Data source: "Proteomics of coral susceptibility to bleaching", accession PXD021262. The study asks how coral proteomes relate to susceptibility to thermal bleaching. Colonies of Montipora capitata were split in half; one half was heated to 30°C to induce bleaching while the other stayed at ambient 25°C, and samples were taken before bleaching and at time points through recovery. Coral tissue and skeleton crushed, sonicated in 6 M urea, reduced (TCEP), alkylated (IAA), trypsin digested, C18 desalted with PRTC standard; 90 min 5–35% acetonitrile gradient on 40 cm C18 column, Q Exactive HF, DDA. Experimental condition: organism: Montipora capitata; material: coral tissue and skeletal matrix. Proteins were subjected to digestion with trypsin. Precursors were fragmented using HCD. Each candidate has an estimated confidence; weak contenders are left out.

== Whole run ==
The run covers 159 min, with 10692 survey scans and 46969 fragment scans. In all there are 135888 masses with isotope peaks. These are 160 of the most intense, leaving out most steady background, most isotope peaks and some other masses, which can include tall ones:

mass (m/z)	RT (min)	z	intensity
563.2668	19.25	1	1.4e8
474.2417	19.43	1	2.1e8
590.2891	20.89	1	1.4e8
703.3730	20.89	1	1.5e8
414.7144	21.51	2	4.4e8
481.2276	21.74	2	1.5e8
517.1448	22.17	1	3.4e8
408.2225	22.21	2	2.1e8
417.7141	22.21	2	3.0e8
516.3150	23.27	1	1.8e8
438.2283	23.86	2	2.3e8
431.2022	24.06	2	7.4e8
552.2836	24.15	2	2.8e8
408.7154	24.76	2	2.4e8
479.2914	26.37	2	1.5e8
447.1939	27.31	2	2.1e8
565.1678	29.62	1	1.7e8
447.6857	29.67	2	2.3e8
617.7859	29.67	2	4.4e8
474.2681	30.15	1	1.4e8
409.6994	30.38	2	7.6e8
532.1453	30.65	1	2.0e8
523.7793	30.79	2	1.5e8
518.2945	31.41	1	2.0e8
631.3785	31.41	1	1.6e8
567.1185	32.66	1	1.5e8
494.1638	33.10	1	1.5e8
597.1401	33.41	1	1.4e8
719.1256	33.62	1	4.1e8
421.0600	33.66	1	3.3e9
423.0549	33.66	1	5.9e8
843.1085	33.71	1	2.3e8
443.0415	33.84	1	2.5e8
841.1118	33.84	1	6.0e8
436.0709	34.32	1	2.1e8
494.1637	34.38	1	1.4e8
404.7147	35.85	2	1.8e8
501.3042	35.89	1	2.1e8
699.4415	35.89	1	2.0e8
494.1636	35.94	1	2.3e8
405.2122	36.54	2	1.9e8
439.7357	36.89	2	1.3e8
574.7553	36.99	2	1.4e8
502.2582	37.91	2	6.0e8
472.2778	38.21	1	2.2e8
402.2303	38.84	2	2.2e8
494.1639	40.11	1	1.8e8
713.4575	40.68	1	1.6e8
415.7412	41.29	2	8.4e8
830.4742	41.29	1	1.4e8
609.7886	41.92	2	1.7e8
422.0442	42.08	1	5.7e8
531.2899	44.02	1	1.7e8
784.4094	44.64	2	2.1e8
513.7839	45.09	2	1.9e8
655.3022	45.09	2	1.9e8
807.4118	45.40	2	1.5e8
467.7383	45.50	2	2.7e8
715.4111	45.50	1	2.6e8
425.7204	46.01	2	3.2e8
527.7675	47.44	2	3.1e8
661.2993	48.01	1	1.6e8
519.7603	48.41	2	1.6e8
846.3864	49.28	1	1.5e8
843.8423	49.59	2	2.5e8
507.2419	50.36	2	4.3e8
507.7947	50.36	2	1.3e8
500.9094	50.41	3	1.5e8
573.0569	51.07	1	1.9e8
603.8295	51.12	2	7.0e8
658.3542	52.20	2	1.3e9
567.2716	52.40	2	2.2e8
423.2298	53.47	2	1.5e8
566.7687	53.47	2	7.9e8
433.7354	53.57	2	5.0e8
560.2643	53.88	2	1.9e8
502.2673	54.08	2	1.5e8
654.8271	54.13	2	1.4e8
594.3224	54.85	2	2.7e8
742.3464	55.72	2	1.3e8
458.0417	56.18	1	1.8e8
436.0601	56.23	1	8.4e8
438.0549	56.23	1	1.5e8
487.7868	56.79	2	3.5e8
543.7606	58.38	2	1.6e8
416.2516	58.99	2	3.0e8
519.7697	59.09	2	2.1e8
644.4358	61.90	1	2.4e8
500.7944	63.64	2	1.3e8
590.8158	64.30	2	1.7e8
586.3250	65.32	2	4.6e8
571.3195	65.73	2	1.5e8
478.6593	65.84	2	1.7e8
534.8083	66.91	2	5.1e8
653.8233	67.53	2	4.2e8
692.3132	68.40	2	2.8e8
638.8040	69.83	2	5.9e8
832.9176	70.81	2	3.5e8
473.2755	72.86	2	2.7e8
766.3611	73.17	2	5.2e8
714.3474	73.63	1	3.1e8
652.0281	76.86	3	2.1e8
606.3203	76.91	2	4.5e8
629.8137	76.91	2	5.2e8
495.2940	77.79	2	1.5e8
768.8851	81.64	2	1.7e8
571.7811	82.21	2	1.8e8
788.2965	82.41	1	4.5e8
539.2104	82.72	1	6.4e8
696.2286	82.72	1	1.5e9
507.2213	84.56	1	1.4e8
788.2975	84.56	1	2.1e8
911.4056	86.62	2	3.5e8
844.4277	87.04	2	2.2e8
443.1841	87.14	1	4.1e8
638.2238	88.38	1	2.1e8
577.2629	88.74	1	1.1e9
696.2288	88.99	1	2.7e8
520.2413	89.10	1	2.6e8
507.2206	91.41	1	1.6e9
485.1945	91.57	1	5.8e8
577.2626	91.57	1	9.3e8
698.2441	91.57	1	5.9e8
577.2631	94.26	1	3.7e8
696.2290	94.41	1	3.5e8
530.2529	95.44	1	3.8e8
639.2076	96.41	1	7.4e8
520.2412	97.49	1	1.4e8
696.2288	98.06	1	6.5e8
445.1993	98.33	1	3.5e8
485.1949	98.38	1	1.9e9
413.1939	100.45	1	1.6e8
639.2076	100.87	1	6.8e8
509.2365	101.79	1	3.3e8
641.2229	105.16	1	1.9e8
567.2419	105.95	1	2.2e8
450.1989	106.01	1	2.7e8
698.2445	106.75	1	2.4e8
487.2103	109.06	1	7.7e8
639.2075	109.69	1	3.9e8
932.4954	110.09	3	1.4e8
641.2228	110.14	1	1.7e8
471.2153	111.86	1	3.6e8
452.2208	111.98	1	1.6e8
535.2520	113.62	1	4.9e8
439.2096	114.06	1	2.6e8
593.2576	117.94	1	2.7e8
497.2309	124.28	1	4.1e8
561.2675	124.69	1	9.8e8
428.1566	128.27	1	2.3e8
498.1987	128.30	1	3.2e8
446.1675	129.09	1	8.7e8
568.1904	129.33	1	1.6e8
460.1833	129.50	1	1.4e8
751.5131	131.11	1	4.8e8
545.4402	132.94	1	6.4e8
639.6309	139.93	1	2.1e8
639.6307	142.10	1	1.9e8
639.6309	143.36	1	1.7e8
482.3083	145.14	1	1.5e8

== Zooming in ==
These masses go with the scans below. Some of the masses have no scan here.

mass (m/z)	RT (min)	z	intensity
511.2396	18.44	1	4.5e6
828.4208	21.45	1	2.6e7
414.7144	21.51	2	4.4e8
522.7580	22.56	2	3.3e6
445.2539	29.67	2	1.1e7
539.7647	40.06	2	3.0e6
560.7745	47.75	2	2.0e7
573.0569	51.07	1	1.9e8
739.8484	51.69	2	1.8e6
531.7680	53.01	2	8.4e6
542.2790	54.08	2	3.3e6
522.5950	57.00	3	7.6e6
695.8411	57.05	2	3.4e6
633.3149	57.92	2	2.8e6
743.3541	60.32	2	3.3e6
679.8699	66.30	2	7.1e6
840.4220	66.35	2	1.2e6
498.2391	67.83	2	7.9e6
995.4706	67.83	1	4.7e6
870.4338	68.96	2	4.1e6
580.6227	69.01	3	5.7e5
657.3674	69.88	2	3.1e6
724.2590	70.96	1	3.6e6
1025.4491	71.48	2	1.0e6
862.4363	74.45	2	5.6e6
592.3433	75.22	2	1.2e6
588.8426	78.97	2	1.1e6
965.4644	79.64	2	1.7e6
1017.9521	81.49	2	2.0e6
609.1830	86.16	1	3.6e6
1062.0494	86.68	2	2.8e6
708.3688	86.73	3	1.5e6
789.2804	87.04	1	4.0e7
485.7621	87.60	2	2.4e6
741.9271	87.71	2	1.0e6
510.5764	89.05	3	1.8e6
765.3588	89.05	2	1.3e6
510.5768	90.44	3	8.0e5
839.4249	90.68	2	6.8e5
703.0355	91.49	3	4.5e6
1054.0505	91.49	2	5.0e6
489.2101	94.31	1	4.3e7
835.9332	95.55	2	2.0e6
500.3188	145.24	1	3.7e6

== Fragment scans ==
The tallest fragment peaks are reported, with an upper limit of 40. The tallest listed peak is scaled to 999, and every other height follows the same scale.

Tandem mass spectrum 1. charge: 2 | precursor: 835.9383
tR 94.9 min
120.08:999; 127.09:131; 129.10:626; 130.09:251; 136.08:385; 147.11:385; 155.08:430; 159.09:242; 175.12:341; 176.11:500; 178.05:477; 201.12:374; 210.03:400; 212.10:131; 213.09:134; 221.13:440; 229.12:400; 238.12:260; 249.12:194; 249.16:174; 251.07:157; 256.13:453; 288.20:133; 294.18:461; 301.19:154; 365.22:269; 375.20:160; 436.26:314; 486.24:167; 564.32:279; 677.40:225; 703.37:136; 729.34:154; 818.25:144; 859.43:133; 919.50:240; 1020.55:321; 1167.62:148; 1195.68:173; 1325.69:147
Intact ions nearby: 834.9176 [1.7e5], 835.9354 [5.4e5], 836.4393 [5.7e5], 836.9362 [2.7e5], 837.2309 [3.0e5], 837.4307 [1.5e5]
Top hit: FTPGTFTNQIQAAFK (fairly confident, 90%)
Peak annotations:
m/z 120.08: Imm-F
m/z 127.09: int PG-28
m/z 129.10: y1-18
m/z 130.09: y1-17
m/z 147.11: y1
m/z 155.08: int PG
m/z 221.13: a2
m/z 238.12: int TPG-18
m/z 249.12: b2
m/z 256.13: int TPG
m/z 294.18: y2
m/z 365.22: y3
m/z 436.26: y4
m/z 486.24: b5-18
m/z 564.32: y5
m/z 677.40: y6
m/z 919.50: y8
m/z 1020.55: y9
m/z 1167.62: y10
m/z 1325.69: y12

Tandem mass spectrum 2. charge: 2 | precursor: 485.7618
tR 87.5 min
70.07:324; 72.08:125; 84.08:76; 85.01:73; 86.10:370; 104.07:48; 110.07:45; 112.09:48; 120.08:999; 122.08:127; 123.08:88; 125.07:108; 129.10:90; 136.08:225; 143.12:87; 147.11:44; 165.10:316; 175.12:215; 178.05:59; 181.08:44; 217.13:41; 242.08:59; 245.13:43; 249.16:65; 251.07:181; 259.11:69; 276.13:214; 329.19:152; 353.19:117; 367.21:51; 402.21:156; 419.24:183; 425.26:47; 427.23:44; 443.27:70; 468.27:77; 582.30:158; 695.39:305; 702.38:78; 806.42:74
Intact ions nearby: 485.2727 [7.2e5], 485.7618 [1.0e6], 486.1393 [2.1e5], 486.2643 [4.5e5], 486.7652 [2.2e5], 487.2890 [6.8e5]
Top hit: FQLYPFR (confident, 98%)
Peak annotations:
m/z 70.07: Imm-P
m/z 86.10: Imm-L/I
m/z 112.09: Imm-R-17
m/z 120.08: Imm-F
m/z 136.08: Imm-Y
m/z 175.12: y1
m/z 217.13: int PF-28
m/z 245.13: int PF
m/z 259.11: b2-17
m/z 276.13: b2
m/z 402.21: y3-17
m/z 419.24: y3
m/z 582.30: y4
m/z 695.39: y5
m/z 806.42: y6-17

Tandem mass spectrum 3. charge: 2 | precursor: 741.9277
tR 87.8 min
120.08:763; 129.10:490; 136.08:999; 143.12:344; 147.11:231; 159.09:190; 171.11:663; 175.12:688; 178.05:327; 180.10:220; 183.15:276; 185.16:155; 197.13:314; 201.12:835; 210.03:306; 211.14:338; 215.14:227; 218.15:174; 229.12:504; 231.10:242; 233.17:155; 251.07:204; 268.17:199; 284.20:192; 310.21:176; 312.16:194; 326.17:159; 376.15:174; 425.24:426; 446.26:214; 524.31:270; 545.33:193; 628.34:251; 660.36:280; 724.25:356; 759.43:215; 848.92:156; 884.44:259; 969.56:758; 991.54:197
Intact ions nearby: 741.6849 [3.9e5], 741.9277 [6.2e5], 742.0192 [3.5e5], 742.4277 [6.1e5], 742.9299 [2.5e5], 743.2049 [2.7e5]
Top hit: VALTEPLVDVVEAK (confident, 99%)
Peak annotations:
m/z 129.10: y1-18
m/z 143.12: a2
m/z 147.11: y1
m/z 171.11: b2
m/z 201.12: y2-17
m/z 218.15: y2
m/z 284.20: b3
m/z 310.21: int PLV
m/z 425.24: int PLVD
m/z 446.26: y4
m/z 524.31: int PLVDV
m/z 545.33: y5
m/z 660.36: y6
m/z 759.43: y7
m/z 969.56: y9

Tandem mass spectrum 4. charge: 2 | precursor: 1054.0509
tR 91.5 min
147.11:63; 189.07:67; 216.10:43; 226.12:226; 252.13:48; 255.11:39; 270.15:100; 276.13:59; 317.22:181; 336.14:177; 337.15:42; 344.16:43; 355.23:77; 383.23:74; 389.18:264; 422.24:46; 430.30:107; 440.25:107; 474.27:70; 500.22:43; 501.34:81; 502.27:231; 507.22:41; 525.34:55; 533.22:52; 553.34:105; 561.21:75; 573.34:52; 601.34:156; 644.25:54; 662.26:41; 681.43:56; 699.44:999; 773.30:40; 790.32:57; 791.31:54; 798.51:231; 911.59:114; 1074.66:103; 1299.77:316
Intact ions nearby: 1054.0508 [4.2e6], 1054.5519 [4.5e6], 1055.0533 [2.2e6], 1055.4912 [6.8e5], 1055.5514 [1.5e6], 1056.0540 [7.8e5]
Top hit: MGFAGNTEPQYIVPTAIGIK (confident, 99%)
Peak annotations:
m/z 147.11: y1
m/z 189.07: b2
m/z 216.10: int NT
m/z 226.12: int PQ
m/z 252.13: int PTA-18
m/z 270.15: int PTA
m/z 276.13: int GFA
m/z 317.22: y3
m/z 336.14: b3
m/z 344.16: int AGNT
m/z 355.23: int AIGI
m/z 383.23: int PTAI
m/z 389.18: int PQY
m/z 430.30: y4
m/z 440.25: int PTAIG
m/z 501.34: y5
m/z 502.27: int PQYI
m/z 553.34: int PTAIGI
m/z 561.21: b6-17
m/z 601.34: int PQYIV
m/z 662.26: b7-17
m/z 681.43: y7-18
m/z 699.44: y7
m/z 790.32: b8-18
m/z 791.31: b8-17
m/z 798.51: y8
m/z 911.59: y9
m/z 1074.66: y10
m/z 1299.77: y12

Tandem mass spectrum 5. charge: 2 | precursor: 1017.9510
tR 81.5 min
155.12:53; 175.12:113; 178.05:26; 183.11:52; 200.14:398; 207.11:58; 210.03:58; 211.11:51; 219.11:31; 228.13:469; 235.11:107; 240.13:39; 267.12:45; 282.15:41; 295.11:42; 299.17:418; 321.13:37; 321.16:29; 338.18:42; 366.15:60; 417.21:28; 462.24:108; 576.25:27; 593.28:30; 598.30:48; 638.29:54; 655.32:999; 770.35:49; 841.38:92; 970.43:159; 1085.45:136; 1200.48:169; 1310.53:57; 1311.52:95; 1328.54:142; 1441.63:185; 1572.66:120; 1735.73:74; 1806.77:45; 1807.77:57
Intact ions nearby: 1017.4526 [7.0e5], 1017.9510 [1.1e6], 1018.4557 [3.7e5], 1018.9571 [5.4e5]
Top hit: NIAYMLQDDEADGPYYR via the M+1 peak (confident, 99%)
Peak annotations:
m/z 175.12: y1
m/z 200.14: a2
m/z 207.11: int AY-28
m/z 211.11: b2-17
m/z 228.13: b2
m/z 235.11: int AY
m/z 267.12: int YM-28
m/z 282.15: b3-17
m/z 295.11: int YM
m/z 299.17: b3
m/z 321.16: y2-17
m/z 338.18: y2
m/z 366.15: int AYM
m/z 462.24: b4
m/z 576.25: b5-17
m/z 593.28: b5
m/z 598.30: y4
m/z 638.29: y5-17
m/z 655.32: y5
m/z 770.35: y6
m/z 841.38: y7
m/z 970.43: y8
m/z 1085.45: y9
m/z 1200.48: y10
m/z 1310.53: y11-18
m/z 1311.52: y11-17
m/z 1328.54: y11
m/z 1441.63: y12
m/z 1572.66: y13
m/z 1735.73: y14
m/z 1806.77: y15
m/z 1807.77: y15 isotope

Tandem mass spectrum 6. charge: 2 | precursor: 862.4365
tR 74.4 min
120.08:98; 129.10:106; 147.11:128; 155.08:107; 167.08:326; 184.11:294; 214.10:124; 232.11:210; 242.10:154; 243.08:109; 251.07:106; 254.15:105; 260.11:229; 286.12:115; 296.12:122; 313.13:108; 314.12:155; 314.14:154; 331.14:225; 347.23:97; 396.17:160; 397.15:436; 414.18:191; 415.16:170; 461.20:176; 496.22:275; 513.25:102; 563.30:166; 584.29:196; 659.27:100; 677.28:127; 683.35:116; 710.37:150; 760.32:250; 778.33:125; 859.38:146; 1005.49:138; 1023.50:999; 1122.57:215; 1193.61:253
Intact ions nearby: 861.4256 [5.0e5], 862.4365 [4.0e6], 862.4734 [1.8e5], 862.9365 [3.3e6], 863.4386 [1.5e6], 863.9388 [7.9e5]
Top hit: QMATVAVPSEFSETVK (confident, 99%)
Peak annotations:
m/z 120.08: Imm-F
m/z 129.10: y1-18
m/z 147.11: y1
m/z 232.11: a2
m/z 242.10: b2-18
m/z 243.08: b2-17
m/z 260.11: b2
m/z 296.12: int PSE-18
m/z 313.13: b3-18
m/z 314.12: b3-17
m/z 314.14: int PSE
m/z 331.14: b3
m/z 347.23: y3
m/z 414.18: b4-18
m/z 415.16: b4-17
m/z 461.20: int PSEF
m/z 513.25: b5-18
m/z 563.30: y5
m/z 584.29: b6-18
m/z 677.28: int PSEFSE
m/z 683.35: b7-18
m/z 710.37: y6
m/z 1005.49: y9-18
m/z 1023.50: y9
m/z 1122.57: y10
m/z 1193.61: y11

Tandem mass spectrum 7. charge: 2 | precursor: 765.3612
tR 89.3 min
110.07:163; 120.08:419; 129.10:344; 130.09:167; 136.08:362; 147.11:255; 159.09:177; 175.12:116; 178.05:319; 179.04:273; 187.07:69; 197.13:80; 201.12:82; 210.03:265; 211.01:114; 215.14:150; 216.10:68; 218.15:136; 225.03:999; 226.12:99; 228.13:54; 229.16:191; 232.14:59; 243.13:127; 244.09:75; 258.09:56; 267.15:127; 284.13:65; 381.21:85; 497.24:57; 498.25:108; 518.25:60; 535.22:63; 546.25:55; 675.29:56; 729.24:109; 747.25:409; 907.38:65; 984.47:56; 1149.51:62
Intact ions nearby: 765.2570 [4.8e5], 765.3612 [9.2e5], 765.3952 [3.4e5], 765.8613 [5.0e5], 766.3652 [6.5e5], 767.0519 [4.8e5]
Top hit: FFNHEMTLEYAK (confident, 99%)
Peak annotations:
m/z 110.07: Imm-H
m/z 120.08: Imm-F
m/z 129.10: y1-18
m/z 130.09: y1-17
m/z 136.08: Imm-Y
m/z 147.11: y1
m/z 201.12: y2-17
m/z 218.15: y2
m/z 267.15: a2
m/z 381.21: y3
m/z 518.25: a4
m/z 546.25: b4
m/z 675.29: b5
m/z 907.38: b7
m/z 984.47: y8
m/z 1149.51: b9

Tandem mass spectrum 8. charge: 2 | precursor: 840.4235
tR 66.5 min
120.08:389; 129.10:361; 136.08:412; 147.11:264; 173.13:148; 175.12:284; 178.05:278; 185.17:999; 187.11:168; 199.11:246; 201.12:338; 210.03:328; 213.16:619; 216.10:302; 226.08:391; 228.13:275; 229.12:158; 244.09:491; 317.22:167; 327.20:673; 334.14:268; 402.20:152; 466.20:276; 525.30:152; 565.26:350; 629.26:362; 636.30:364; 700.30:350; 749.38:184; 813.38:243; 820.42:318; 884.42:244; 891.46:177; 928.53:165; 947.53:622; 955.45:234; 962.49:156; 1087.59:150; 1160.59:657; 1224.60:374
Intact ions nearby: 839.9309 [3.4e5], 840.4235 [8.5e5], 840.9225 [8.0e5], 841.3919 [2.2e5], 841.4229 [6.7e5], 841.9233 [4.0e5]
Top hit: VINEPTAAALAYGM[Oxidation]DK (confident, 99%)
Peak annotations:
m/z 129.10: y1-18
m/z 136.08: Imm-Y
m/z 147.11: y1
m/z 185.17: a2
m/z 213.16: b2
m/z 327.20: b3
m/z 402.20: y4-64
m/z 466.20: y4
m/z 525.30: int PTAAAL
m/z 565.26: y5-64
m/z 629.26: y5
m/z 636.30: y6-64
m/z 700.30: y6
m/z 749.38: y7-64
m/z 813.38: y7
m/z 820.42: y8-64
m/z 884.42: y8
m/z 891.46: y9-64
m/z 955.45: y9
m/z 962.49: y10-64
m/z 1160.59: y12-64
m/z 1224.60: y12

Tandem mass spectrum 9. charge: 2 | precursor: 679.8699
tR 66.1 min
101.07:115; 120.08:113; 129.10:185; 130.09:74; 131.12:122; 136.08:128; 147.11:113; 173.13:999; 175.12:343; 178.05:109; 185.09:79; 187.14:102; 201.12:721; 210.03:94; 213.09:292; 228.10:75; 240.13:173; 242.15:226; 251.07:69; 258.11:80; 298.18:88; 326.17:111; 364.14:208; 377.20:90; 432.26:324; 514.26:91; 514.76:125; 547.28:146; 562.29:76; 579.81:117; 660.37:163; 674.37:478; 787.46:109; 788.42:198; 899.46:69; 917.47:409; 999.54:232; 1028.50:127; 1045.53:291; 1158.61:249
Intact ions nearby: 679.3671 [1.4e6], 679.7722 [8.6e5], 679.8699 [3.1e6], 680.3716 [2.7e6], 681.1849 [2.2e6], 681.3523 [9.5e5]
Top hit: LSGTPN[Deamidated]IPSITEK via the M+1 peak (leaning, 75%) / something else (doubtful, 25%)
Peak annotations:
m/z 129.10: y1-18
m/z 130.09: y1-17
m/z 147.11: y1
m/z 173.13: a2
m/z 201.12: b2
m/z 240.13: b3-18
m/z 298.18: int IPS
m/z 326.17: int PN[Deamidated]I
m/z 377.20: y3
m/z 674.37: y6
m/z 787.46: y7
m/z 999.54: y9

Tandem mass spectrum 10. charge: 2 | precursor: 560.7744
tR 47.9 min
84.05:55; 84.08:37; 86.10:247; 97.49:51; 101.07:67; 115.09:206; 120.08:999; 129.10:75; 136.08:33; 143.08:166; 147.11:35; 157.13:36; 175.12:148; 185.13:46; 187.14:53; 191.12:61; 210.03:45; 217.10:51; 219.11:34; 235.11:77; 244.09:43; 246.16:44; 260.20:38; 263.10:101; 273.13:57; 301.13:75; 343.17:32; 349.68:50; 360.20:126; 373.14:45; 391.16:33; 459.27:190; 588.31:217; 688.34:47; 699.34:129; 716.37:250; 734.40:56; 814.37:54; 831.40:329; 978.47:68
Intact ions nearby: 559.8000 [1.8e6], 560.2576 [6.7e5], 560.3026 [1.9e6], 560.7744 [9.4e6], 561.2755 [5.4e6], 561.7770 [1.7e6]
Top hit: AAFDQEVNAR (confident, 99%)
Peak annotations:
m/z 84.05: Imm-E-18
m/z 101.07: Imm-Q
m/z 115.09: a2
m/z 120.08: Imm-F
m/z 143.08: b2
m/z 175.12: y1
m/z 191.12: int AF-28
m/z 219.11: int AF
m/z 235.11: int FD-28
m/z 244.09: int DQ
m/z 246.16: y2
m/z 263.10: int FD
m/z 343.17: y3-17
m/z 349.68: y6-18^2+
m/z 360.20: y3
m/z 373.14: int DQE
m/z 391.16: int FDQ
m/z 459.27: y4
m/z 588.31: y5
m/z 699.34: y6-17
m/z 716.37: y6
m/z 814.37: y7-17
m/z 831.40: y7
m/z 978.47: y8

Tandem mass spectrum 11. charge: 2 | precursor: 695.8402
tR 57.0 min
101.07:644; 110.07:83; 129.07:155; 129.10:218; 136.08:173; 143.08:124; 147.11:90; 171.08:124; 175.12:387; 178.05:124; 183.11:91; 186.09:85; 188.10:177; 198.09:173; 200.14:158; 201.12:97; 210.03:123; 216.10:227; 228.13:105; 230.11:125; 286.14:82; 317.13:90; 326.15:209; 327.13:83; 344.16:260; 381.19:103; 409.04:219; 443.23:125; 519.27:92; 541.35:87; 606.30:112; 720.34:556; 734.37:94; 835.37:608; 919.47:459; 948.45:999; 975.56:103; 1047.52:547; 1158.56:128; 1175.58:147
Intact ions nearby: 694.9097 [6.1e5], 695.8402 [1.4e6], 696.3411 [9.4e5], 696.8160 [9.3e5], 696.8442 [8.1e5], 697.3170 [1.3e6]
Top hit: NTQVIDNSSAWR (confident, 99%)
Peak annotations:
m/z 101.07: Imm-Q
m/z 175.12: y1
m/z 188.10: a2
m/z 198.09: b2-18
m/z 200.14: int QV-28
m/z 216.10: b2
m/z 228.13: int QV
m/z 230.11: int TQ
m/z 326.15: b3-18
m/z 327.13: b3-17
m/z 344.16: b3
m/z 443.23: b4
m/z 519.27: y4
m/z 606.30: y5
m/z 720.34: y6
m/z 835.37: y7
m/z 948.45: y8
m/z 1047.52: y9
m/z 1158.56: y10-17
m/z 1175.58: y10

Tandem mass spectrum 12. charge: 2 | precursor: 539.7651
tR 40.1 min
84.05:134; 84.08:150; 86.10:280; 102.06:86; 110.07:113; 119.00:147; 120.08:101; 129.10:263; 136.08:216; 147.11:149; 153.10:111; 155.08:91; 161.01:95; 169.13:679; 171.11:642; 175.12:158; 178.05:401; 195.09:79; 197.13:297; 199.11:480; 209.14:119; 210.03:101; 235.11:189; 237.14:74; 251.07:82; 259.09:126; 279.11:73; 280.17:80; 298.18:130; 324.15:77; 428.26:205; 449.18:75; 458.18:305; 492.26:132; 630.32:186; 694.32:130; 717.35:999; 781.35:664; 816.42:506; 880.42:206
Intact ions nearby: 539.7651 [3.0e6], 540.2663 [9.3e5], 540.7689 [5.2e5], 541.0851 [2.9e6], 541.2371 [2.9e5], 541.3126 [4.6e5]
Top hit: TPVSSDM[Oxidation]LGR (confident, 99%)
Peak annotations:
m/z 86.10: Imm-L/I
m/z 171.11: a2
m/z 175.12: y1
m/z 199.11: b2
m/z 280.17: b3-18
m/z 298.18: b3
m/z 428.26: y4-64
m/z 492.26: y4
m/z 630.32: y6-64
m/z 694.32: y6
m/z 717.35: y7-64
m/z 781.35: y7
m/z 816.42: y8-64
m/z 880.42: y8

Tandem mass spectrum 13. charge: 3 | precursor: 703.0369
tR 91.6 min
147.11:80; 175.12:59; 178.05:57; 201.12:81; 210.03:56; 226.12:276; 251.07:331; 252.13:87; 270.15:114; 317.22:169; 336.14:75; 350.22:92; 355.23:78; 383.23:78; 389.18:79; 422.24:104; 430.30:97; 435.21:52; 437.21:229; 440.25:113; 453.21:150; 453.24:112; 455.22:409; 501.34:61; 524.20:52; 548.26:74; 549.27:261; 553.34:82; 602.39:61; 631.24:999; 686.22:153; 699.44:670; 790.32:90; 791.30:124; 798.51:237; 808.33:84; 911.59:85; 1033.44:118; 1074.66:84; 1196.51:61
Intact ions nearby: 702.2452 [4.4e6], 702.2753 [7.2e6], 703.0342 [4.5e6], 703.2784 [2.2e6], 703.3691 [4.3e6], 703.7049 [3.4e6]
Same neutral mass as scan 4, in a different charge state and at about the same time. The peaks in common include that scan's y1, y3, y4, y5, y7, y8, y9 and y10.
Top hit: MGFAGNTEPQYIVPTAIGIK (confident, 99%)
Peak annotations:
m/z 147.11: y1
m/z 252.13: int PTA-18
m/z 270.15: int PTA
m/z 317.22: y3
m/z 336.14: b3
m/z 350.22: y7^2+
m/z 355.23: int AIGI
m/z 383.23: int PTAI
m/z 389.18: int PQY
m/z 430.30: y4
m/z 440.25: int PTAIG
m/z 501.34: y5
m/z 553.34: int PTAIGI
m/z 602.39: y6
m/z 699.44: y7
m/z 790.32: b8-18
m/z 791.30: b8-17
m/z 798.51: y8
m/z 808.33: b8
m/z 911.59: y9
m/z 1033.44: b10
m/z 1074.66: y10
m/z 1196.51: b11

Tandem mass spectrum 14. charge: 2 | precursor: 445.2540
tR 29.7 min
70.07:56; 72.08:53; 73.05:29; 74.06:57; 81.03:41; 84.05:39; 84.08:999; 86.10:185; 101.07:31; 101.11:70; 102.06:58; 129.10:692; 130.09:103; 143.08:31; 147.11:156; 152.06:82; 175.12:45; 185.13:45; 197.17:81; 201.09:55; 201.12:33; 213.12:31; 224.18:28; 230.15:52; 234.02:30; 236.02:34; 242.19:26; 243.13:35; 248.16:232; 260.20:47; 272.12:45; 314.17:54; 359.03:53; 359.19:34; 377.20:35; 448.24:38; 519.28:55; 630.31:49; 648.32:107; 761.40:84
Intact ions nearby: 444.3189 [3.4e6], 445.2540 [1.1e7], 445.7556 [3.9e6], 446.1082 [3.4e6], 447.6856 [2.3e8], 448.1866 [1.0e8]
Top hit: KIAEAETK (fairly confident, 95%)
Peak annotations:
m/z 74.06: Imm-T
m/z 84.05: Imm-E-18
m/z 84.08: Imm-K-17
m/z 86.10: Imm-L/I
m/z 101.11: a1
m/z 102.06: Imm-E
m/z 129.10: y1-18
m/z 130.09: y1-17
m/z 147.11: y1
m/z 213.12: b4-17^2+
m/z 224.18: b2-18
m/z 230.15: y2-18
m/z 242.19: b2
m/z 248.16: y2
m/z 272.12: int AEA
m/z 314.17: int IAE
m/z 359.19: y3-18
m/z 377.20: y3
m/z 448.24: y4
m/z 630.31: y6-18
m/z 648.32: y6
m/z 761.40: y7

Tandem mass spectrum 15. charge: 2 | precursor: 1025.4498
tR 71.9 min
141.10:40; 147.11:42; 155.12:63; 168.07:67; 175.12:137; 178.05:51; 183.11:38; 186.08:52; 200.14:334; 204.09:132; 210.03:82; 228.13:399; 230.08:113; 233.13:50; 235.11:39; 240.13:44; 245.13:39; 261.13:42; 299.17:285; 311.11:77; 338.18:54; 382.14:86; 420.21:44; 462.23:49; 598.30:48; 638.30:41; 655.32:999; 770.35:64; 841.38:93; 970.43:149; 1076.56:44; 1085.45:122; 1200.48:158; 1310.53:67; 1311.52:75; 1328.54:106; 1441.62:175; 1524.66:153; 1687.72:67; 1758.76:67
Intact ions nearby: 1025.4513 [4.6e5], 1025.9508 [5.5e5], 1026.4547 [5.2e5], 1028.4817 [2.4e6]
Top hit: NIAYM[Oxidation]LQDDEADGPYYR (confident, 99%)
Peak annotations:
m/z 175.12: y1
m/z 200.14: a2
m/z 228.13: b2
m/z 233.13: int M[Oxidation]L-28
m/z 235.11: int AY
m/z 261.13: int M[Oxidation]L
m/z 299.17: b3
m/z 311.11: int YM[Oxidation]
m/z 338.18: y2
m/z 382.14: int AYM[Oxidation]
m/z 462.23: b4
m/z 598.30: y4
m/z 638.30: y5-17
m/z 655.32: y5
m/z 770.35: y6
m/z 841.38: y7
m/z 970.43: y8
m/z 1085.45: y9
m/z 1200.48: y10
m/z 1310.53: y11-18
m/z 1311.52: y11-17
m/z 1328.54: y11
m/z 1441.62: y12
m/z 1524.66: y13-64
m/z 1687.72: y14-64
m/z 1758.76: y15-64

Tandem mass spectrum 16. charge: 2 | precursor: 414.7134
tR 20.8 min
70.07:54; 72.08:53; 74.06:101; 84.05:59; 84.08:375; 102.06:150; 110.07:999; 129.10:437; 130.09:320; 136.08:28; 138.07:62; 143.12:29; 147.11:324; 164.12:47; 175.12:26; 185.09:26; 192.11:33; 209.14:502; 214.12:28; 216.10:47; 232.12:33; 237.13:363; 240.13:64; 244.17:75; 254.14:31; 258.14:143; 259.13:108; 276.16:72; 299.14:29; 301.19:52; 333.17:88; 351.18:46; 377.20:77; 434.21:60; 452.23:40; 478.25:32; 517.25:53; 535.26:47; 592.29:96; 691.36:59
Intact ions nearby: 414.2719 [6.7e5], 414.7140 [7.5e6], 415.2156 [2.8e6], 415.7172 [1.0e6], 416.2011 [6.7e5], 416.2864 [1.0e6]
Top hit: HVNTTEK (confident, 99%)
Peak annotations:
m/z 72.08: Imm-V
m/z 74.06: Imm-T
m/z 84.05: Imm-E-18
m/z 84.08: Imm-K-17
m/z 102.06: Imm-E
m/z 110.07: Imm-H
m/z 129.10: y1-18
m/z 130.09: y1-17
m/z 147.11: y1
m/z 209.14: a2
m/z 214.12: int VN
m/z 216.10: int NT
m/z 237.13: b2
m/z 258.14: y2-18
m/z 259.13: y2-17
m/z 276.16: y2
m/z 333.17: b3-18
m/z 351.18: b3
m/z 377.20: y3
m/z 434.21: b4-18
m/z 452.23: b4
m/z 478.25: y4
m/z 535.26: b5-18
m/z 592.29: y5
m/z 691.36: y6

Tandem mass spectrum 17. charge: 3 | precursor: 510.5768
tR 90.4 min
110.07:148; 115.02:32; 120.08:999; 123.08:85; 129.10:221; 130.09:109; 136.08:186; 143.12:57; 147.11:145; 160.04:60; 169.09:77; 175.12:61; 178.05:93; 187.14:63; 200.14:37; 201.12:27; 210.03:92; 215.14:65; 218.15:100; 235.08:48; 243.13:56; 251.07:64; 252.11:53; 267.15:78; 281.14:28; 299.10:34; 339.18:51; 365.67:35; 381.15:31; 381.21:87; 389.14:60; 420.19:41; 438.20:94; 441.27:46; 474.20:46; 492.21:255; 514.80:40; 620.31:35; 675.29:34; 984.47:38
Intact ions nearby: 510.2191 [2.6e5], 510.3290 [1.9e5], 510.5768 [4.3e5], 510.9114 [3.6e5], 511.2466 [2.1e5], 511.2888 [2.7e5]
The same neutral mass as scan 7, at another charge. Recurring here: scan 7's b5, y1, y2, y3 and y8.
Top hit: FFNHEMTLEYAK (fairly confident, 90%)
Peak annotations:
m/z 110.07: Imm-H
m/z 120.08: Imm-F
m/z 129.10: y1-18
m/z 130.09: y1-17
m/z 136.08: Imm-Y
m/z 147.11: y1
m/z 187.14: int TL-28
m/z 200.14: y2-18
m/z 201.12: y2-17
m/z 215.14: int TL
m/z 218.15: y2
m/z 243.13: int LE
m/z 252.11: int NH
m/z 267.15: a2
m/z 381.15: int NHE
m/z 381.21: y3
m/z 675.29: b5
m/z 984.47: y8

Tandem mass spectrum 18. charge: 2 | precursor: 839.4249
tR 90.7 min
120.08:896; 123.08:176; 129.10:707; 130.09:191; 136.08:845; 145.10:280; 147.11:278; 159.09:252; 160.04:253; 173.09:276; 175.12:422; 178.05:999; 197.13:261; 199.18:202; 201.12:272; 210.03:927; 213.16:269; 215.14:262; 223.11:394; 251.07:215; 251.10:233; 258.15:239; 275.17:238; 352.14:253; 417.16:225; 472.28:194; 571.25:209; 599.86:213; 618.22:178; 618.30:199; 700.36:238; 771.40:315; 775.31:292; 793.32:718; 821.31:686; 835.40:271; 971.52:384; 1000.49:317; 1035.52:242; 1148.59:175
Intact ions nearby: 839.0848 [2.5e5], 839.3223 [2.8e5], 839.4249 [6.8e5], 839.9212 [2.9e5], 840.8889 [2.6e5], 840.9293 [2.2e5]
Top hit: TAEDLLSLAGLM[Oxidation]GDQK (confident, 99%)
Peak annotations:
m/z 129.10: y1-18
m/z 130.09: y1-17
m/z 145.10: a2
m/z 147.11: y1
m/z 173.09: b2
m/z 258.15: y2-17
m/z 275.17: y2
m/z 417.16: b4
m/z 700.36: y7-64
m/z 771.40: y8-64
m/z 835.40: y8
m/z 971.52: b10
m/z 1035.52: y10
m/z 1148.59: y11

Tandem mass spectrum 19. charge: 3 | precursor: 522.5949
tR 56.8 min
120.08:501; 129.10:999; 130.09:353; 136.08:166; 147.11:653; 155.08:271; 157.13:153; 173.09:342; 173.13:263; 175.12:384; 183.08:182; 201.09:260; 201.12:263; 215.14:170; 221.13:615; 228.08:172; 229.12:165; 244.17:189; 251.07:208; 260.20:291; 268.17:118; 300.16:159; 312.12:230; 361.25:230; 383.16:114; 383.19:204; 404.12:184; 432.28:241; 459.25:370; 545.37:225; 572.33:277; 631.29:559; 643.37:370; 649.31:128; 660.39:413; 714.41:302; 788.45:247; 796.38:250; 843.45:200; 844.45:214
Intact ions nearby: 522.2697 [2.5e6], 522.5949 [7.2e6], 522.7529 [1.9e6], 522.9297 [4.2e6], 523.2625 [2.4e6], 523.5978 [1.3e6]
Top hit: no reliable match

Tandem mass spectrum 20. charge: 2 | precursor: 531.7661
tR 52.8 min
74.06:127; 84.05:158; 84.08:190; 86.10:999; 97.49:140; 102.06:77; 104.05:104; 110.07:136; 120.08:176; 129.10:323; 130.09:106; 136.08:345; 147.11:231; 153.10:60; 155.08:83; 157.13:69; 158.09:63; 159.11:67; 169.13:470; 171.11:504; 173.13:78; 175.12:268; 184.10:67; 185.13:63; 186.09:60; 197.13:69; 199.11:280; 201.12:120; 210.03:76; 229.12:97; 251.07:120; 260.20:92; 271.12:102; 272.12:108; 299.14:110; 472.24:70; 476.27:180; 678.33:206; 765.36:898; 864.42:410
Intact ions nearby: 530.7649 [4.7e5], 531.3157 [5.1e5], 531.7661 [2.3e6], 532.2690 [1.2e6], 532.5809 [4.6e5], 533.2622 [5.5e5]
Against scan 12, the neutral mass is about 16.00 Da lighter. Shared peaks include scan 12's b2 and y1. Shifted by that mass: that scan's y4 to 476.27, y6 to 678.33, y7 to 765.36, y8 to 864.42.
Top hit: TPVSSDMLGR (confident, 99%)
Peak annotations:
m/z 74.06: a1
m/z 86.10: Imm-L/I
m/z 104.05: Imm-M
m/z 158.09: y1-17
m/z 169.13: int PV-28
m/z 171.11: a2
m/z 175.12: y1
m/z 197.13: int PV
m/z 199.11: b2
m/z 472.24: b5
m/z 476.27: y4
m/z 678.33: y6
m/z 765.36: y7
m/z 864.42: y8

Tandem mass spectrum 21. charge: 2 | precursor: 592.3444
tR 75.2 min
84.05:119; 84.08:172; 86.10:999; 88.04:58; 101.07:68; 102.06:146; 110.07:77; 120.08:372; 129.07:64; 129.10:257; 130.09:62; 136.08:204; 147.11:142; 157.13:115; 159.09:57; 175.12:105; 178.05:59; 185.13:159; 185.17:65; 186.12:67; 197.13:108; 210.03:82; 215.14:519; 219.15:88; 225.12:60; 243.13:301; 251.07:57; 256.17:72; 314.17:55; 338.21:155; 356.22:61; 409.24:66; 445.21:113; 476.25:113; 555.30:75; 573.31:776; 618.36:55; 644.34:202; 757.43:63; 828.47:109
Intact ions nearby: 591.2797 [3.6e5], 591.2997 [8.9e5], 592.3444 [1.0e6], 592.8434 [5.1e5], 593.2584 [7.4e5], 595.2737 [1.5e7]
Top hit: EIIALAPPTMK (confident, 99%)
Peak annotations:
m/z 84.05: Imm-E-18
m/z 84.08: Imm-K-17
m/z 86.10: Imm-L/I
m/z 102.06: a1
m/z 129.10: y1-18
m/z 130.09: y1-17
m/z 147.11: y1
m/z 157.13: int IA-28
m/z 185.13: int IA
m/z 215.14: a2
m/z 225.12: b2-18
m/z 243.13: b2
m/z 256.17: int ALA
m/z 338.21: b3-18
m/z 356.22: b3
m/z 409.24: b4-18
m/z 476.25: y4
m/z 555.30: y5-18
m/z 573.31: y5
m/z 644.34: y6
m/z 757.43: y7
m/z 828.47: y8

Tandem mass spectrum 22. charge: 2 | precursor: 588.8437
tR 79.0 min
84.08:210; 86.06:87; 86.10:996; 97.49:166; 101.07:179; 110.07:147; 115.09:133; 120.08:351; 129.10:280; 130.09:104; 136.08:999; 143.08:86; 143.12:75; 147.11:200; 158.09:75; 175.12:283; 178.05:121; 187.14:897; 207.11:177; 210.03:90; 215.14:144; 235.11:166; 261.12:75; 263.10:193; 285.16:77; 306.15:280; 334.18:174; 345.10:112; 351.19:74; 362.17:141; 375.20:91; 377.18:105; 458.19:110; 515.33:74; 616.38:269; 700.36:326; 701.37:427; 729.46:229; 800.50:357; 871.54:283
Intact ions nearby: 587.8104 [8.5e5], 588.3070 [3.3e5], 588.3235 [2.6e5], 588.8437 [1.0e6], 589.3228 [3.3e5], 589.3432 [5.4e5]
Top hit: AAYAAITQVLR (confident, 99%)
Peak annotations:
m/z 86.10: Imm-L/I
m/z 101.07: Imm-Q
m/z 115.09: a2
m/z 136.08: Imm-Y
m/z 143.08: b2
m/z 158.09: y1-17
m/z 175.12: y1
m/z 187.14: int IT-28
m/z 207.11: int AY-28
m/z 215.14: int IT
m/z 235.11: int AY
m/z 306.15: b3
m/z 377.18: b4
m/z 515.33: y4
m/z 616.38: y5
m/z 729.46: y6
m/z 800.50: y7
m/z 871.54: y8

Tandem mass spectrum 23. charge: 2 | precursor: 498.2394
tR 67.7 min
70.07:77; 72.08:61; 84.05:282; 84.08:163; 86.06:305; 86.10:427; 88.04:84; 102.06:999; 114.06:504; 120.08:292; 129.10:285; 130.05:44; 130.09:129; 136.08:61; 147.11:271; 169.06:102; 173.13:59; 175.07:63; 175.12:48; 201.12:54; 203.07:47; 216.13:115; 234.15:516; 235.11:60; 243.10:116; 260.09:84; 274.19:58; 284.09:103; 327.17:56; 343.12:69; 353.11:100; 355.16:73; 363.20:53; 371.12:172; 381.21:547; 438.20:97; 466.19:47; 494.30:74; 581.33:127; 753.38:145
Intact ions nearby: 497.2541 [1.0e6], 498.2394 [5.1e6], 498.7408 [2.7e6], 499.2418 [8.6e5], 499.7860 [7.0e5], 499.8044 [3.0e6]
Top hit: [Acetyl]-AEGDSIFSK (confident, 99%)
Peak annotations:
m/z 84.05: Imm-E-18
m/z 84.08: Imm-K-17
m/z 86.06: a1
m/z 86.10: Imm-L/I
m/z 88.04: Imm-D
m/z 102.06: Imm-E
m/z 114.06: b1
m/z 120.08: Imm-F
m/z 129.10: y1-18
m/z 130.09: y1-17
m/z 147.11: y1
m/z 173.13: int SI-28
m/z 175.07: int DS-28
m/z 201.12: int SI
m/z 203.07: int DS
m/z 216.13: y2-18
m/z 234.15: y2
m/z 235.11: int FS
m/z 243.10: b2
m/z 260.09: int GDS
m/z 363.20: y3-18
m/z 381.21: y3
m/z 494.30: y4
m/z 581.33: y5
m/z 753.38: y7

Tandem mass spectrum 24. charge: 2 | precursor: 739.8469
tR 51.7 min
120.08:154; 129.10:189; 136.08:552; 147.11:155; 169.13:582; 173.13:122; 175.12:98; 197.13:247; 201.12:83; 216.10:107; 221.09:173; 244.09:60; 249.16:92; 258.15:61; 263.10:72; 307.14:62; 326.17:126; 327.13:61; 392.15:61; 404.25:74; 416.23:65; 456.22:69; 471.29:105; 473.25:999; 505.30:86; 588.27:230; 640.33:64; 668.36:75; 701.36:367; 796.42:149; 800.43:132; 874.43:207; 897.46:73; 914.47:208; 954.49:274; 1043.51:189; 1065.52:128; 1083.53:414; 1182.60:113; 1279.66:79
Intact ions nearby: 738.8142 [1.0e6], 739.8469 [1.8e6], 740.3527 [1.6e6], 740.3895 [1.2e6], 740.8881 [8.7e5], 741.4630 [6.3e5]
Top hit: YGSQENVLDGPGSR (confident, 99%)
Peak annotations:
m/z 136.08: Imm-Y
m/z 175.12: y1
m/z 216.10: int SQ
m/z 221.09: b2
m/z 244.09: int EN
m/z 327.13: int DGPG
m/z 416.23: y4
m/z 456.22: y5-17
m/z 473.25: y5
m/z 588.27: y6
m/z 701.36: y7
m/z 800.43: y8
m/z 914.47: y9
m/z 1043.51: y10

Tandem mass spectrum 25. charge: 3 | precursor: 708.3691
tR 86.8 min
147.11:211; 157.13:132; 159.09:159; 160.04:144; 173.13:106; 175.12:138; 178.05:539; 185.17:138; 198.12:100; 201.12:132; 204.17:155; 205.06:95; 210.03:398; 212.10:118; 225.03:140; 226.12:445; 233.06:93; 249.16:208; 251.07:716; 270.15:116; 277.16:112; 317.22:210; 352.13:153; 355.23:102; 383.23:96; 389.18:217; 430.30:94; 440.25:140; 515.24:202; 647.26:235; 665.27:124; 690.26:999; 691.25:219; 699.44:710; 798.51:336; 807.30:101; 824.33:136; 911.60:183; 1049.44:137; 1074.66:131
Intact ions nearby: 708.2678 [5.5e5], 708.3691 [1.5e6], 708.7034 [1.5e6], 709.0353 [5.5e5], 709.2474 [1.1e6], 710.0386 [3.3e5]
Compared with scan 13, this peptide measures about 16.00 Da heavier. Recurring here: that scan's y1, y3, y4, y7, y8, y9 and y10. Shifted by that mass: scan 13's b3 to 352.13, b8 to 824.33, b10 to 1049.44.
Top hit: M[Oxidation]GFAGNTEPQYIVPTAIGIK (confident, 99%)
Peak annotations:
m/z 147.11: y1
m/z 205.06: b2
m/z 270.15: int PTA
m/z 317.22: y3
m/z 352.13: b3
m/z 355.23: int AIGI
m/z 383.23: int PTAI
m/z 389.18: int PQY
m/z 430.30: y4
m/z 440.25: int PTAIG
m/z 699.44: y7
m/z 798.51: y8
m/z 807.30: b8-17
m/z 824.33: b8
m/z 911.60: y9
m/z 1049.44: b10
m/z 1074.66: y10

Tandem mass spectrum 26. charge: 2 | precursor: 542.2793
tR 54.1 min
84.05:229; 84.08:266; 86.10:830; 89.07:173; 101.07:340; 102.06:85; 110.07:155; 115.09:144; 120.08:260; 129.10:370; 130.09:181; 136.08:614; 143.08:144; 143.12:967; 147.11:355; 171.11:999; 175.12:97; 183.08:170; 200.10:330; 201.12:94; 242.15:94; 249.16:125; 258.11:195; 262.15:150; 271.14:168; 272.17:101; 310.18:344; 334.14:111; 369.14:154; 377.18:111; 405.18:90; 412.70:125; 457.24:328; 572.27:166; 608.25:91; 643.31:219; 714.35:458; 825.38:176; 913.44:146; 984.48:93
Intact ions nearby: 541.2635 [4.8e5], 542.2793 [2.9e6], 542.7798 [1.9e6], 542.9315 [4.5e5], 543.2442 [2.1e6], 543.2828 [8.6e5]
Top hit: VAAQAADFYK (confident, 99%)
Peak annotations:
m/z 84.05: Imm-Q-17
m/z 84.08: Imm-K-17
m/z 101.07: Imm-Q
m/z 115.09: int AA-28
m/z 120.08: Imm-F
m/z 129.10: y1-18
m/z 130.09: y1-17
m/z 136.08: Imm-Y
m/z 143.08: int AA
m/z 143.12: a2
m/z 147.11: y1
m/z 171.11: b2
m/z 200.10: int AQ
m/z 242.15: b3
m/z 258.11: int AAD
m/z 271.14: int AAQ
m/z 310.18: y2
m/z 334.14: int ADF
m/z 405.18: int AADF
m/z 412.70: y7-18^2+
m/z 457.24: y3
m/z 572.27: y4
m/z 643.31: y5
m/z 714.35: y6
m/z 825.38: y7-17
m/z 913.44: y8
m/z 984.48: y9

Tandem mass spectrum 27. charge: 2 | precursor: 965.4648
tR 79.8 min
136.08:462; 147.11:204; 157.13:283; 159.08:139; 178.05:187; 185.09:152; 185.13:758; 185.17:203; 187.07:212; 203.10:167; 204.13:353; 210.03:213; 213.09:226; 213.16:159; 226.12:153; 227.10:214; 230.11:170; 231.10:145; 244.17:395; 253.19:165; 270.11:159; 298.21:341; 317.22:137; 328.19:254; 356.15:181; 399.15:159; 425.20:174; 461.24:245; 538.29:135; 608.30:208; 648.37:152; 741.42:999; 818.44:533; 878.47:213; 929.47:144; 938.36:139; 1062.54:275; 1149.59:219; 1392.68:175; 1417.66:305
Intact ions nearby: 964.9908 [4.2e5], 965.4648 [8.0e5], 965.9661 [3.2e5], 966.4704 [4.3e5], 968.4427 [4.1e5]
Top hit: DATEEFNMIHP[Oxidation]PDVIGK via the M+1 peak (doubtful, 25%) / DATEEFNMIHPP[Oxidation]DVIGK via the M+1 peak (doubtful, 25%) / something else (tentative, 50%)
Peak annotations for the leading candidate:
m/z 147.11: y1
m/z 159.08: a2
m/z 187.07: b2
m/z 204.13: y2
m/z 270.11: b3-18
m/z 317.22: y3
m/z 328.19: int DVI
m/z 399.15: b4-18
m/z 425.20: int P[Oxidation]PDV
m/z 538.29: int P[Oxidation]PDVI
m/z 741.42: y7
m/z 878.47: y8
m/z 938.36: b8

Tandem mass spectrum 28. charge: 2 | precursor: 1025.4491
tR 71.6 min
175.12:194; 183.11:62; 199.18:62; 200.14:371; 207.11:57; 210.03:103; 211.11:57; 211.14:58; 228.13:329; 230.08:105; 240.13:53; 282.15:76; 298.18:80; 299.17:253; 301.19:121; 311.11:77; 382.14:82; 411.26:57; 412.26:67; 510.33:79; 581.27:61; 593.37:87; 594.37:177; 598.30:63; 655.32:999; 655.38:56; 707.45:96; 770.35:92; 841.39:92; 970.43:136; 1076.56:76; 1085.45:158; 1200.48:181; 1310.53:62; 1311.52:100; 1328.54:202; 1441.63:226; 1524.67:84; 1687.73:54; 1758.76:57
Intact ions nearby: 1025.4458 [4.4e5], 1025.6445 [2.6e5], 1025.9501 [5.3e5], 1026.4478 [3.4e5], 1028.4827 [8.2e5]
Same precursor as scan 15 and at about the same time. Shared peaks include scan 15's y5, y6, y7, y8, y9, y10, y11 and y12.
Top hit: NIAYM[Oxidation]LQDDEADGPYYR (confident, 99%)
Peak annotations:
m/z 175.12: y1
m/z 200.14: a2
m/z 211.11: b2-17
m/z 228.13: b2
m/z 282.15: b3-17
m/z 299.17: b3
m/z 311.11: int YM[Oxidation]
m/z 382.14: int AYM[Oxidation]
m/z 581.27: y4-17
m/z 598.30: y4
m/z 655.32: y5
m/z 770.35: y6
m/z 841.39: y7
m/z 970.43: y8
m/z 1085.45: y9
m/z 1200.48: y10
m/z 1310.53: y11-18
m/z 1311.52: y11-17
m/z 1328.54: y11
m/z 1441.63: y12
m/z 1524.67: y13-64
m/z 1687.73: y14-64
m/z 1758.76: y15-64

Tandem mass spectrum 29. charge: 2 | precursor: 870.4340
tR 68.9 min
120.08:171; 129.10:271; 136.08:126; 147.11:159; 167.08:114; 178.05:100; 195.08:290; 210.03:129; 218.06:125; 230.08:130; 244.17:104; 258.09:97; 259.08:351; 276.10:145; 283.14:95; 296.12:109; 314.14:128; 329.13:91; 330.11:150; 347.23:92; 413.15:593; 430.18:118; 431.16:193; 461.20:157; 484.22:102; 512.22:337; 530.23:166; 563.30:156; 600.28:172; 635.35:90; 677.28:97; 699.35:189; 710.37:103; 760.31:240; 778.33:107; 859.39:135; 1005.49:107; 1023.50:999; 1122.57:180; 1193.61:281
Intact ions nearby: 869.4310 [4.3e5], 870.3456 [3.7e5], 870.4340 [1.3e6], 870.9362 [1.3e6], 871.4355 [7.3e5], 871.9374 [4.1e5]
Relative to scan 6, the neutral mass is about 15.99 Da heavier. Shared peaks include scan 6's y1, y3, y5, y6, y9, y10 and y11. Shifted by that mass: that scan's b2 to 276.10.
Top hit: QM[Oxidation]ATVAVPSEFSETVK (confident, 99%)
Peak annotations:
m/z 120.08: Imm-F
m/z 129.10: y1-18
m/z 147.11: y1
m/z 258.09: b2-18
m/z 259.08: b2-17
m/z 276.10: b2
m/z 283.14: b3-64
m/z 296.12: int PSE-18
m/z 314.14: int PSE
m/z 329.13: b3-18
m/z 330.11: b3-17
m/z 347.23: y3
m/z 430.18: b4-18
m/z 431.16: b4-17
m/z 461.20: int PSEF
m/z 530.23: b5-17
m/z 563.30: y5
m/z 600.28: b6-18
m/z 677.28: int PSEFSE
m/z 699.35: b7-18
m/z 710.37: y6
m/z 1005.49: y9-18
m/z 1023.50: y9
m/z 1122.57: y10
m/z 1193.61: y11

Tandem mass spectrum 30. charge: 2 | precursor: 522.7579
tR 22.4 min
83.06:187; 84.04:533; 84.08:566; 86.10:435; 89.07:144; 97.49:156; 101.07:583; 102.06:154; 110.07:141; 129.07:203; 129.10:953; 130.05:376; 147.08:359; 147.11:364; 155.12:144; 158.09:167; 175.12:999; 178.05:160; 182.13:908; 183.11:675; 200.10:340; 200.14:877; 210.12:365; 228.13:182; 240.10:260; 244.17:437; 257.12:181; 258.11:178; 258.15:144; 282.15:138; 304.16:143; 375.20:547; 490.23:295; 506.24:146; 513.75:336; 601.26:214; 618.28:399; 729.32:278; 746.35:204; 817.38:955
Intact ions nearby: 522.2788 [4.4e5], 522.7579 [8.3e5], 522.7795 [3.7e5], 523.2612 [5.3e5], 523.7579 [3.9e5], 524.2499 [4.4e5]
Top hit: QVAQQDAER (confident, 99%)
Peak annotations:
m/z 84.04: Imm-E-18
m/z 101.07: a1
m/z 102.06: Imm-E
m/z 158.09: y1-17
m/z 175.12: y1
m/z 200.10: int AQ
m/z 200.14: a2
m/z 210.12: b2-18
m/z 228.13: b2
m/z 257.12: int QQ
m/z 282.15: b3-17
m/z 304.16: y2
m/z 375.20: y3
m/z 490.23: y4
m/z 513.75: p-18^2+
m/z 601.26: y5-17
m/z 618.28: y5
m/z 729.32: y6-17
m/z 746.35: y6
m/z 817.38: y7

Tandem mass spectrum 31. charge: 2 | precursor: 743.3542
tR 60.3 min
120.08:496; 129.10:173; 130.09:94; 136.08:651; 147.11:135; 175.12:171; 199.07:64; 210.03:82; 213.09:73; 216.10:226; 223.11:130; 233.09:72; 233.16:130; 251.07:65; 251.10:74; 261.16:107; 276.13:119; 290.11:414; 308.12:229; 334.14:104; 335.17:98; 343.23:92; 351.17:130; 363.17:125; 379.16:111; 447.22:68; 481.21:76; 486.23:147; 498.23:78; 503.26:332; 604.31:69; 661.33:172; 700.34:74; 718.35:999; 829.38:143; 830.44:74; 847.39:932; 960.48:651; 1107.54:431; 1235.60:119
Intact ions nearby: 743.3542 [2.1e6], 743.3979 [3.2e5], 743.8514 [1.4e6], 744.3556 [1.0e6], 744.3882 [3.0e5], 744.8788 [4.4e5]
Top hit: YSGAFLEGGTPSGSR (confident, 99%)
Peak annotations:
m/z 120.08: Imm-F
m/z 136.08: Imm-Y
m/z 175.12: y1
m/z 216.10: int SGA
m/z 223.11: a2
m/z 233.09: b2-18
m/z 233.16: int FL-28
m/z 251.10: b2
m/z 261.16: int FL
m/z 276.13: int GAF
m/z 290.11: b3-18
m/z 308.12: b3
m/z 351.17: y8-17^2+
m/z 363.17: int SGAF
m/z 379.16: b4
m/z 447.22: int FLEG
m/z 486.23: y5-17
m/z 503.26: y5
m/z 604.31: y6
m/z 661.33: y7
m/z 700.34: y8-18
m/z 718.35: y8
m/z 829.38: y9-18
m/z 847.39: y9
m/z 960.48: y10
m/z 1107.54: y11
m/z 1235.60: y13

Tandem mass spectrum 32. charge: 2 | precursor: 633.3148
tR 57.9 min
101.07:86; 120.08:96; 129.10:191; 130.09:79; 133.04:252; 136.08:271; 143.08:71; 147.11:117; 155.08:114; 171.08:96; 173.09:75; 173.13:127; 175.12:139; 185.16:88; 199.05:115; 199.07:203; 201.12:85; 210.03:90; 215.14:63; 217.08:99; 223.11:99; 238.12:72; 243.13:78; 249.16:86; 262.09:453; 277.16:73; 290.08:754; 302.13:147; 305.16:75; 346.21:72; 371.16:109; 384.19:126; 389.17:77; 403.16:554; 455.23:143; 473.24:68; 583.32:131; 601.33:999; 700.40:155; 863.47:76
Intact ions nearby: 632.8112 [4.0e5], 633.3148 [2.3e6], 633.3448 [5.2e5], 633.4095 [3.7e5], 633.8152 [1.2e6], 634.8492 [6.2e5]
Top hit: C[Carbamidomethyl]ELYVPGTQAK (confident, 99%)
Peak annotations:
m/z 101.07: Imm-Q
m/z 129.10: y1-18
m/z 130.09: y1-17
m/z 133.04: a1
m/z 136.08: Imm-Y
m/z 147.11: y1
m/z 155.08: int PG
m/z 201.12: y2-17
m/z 215.14: int EL-28
m/z 243.13: int EL
m/z 249.16: int LY-28
m/z 262.09: a2
m/z 277.16: int LY
m/z 290.08: b2
m/z 346.21: y3
m/z 384.19: int PGTQ
m/z 403.16: b3
m/z 455.23: int PGTQA
m/z 583.32: y6-18
m/z 601.33: y6
m/z 700.40: y7
m/z 863.47: y8

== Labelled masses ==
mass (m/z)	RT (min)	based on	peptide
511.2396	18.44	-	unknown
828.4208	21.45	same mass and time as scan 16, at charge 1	HVNTTEK
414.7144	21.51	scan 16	HVNTTEK
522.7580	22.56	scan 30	QVAQQDAER
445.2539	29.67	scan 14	KIAEAETK
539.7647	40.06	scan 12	TPVSSDM[Oxidation]LGR
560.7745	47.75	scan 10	AAFDQEVNAR
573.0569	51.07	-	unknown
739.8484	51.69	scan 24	YGSQENVLDGPGSR
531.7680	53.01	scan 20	TPVSSDMLGR
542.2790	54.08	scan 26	VAAQAADFYK
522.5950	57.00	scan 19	unknown
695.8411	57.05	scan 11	NTQVIDNSSAWR
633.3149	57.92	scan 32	C[Carbamidomethyl]ELYVPGTQAK
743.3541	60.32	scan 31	YSGAFLEGGTPSGSR
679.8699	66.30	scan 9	LSGTPN[Deamidated]IPSITEK via the M+1 peak (uncertain)
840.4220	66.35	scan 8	VINEPTAAALAYGM[Oxidation]DK
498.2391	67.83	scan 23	[Acetyl]-AEGDSIFSK
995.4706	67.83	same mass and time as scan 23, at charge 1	[Acetyl]-AEGDSIFSK
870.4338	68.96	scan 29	QM[Oxidation]ATVAVPSEFSETVK
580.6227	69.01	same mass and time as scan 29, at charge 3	QM[Oxidation]ATVAVPSEFSETVK
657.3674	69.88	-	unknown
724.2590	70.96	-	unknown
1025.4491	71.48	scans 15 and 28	NIAYM[Oxidation]LQDDEADGPYYR
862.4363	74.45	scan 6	QMATVAVPSEFSETVK
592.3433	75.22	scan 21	EIIALAPPTMK
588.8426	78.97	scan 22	AAYAAITQVLR
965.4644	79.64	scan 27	DATEEFNMIHP[Oxidation]PDVIGK via the M+1 peak (only a guess)
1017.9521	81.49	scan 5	NIAYMLQDDEADGPYYR via the M+1 peak
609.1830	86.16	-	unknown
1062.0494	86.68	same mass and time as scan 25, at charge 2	M[Oxidation]GFAGNTEPQYIVPTAIGIK
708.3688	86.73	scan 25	M[Oxidation]GFAGNTEPQYIVPTAIGIK
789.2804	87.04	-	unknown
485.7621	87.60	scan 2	FQLYPFR
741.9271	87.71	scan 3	VALTEPLVDVVEAK
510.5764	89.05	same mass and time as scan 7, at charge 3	FFNHEMTLEYAK
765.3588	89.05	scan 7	FFNHEMTLEYAK
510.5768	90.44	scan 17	FFNHEMTLEYAK
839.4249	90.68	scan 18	TAEDLLSLAGLM[Oxidation]GDQK
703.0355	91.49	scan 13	MGFAGNTEPQYIVPTAIGIK
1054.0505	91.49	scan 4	MGFAGNTEPQYIVPTAIGIK
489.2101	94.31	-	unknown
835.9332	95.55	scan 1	FTPGTFTNQIQAAFK
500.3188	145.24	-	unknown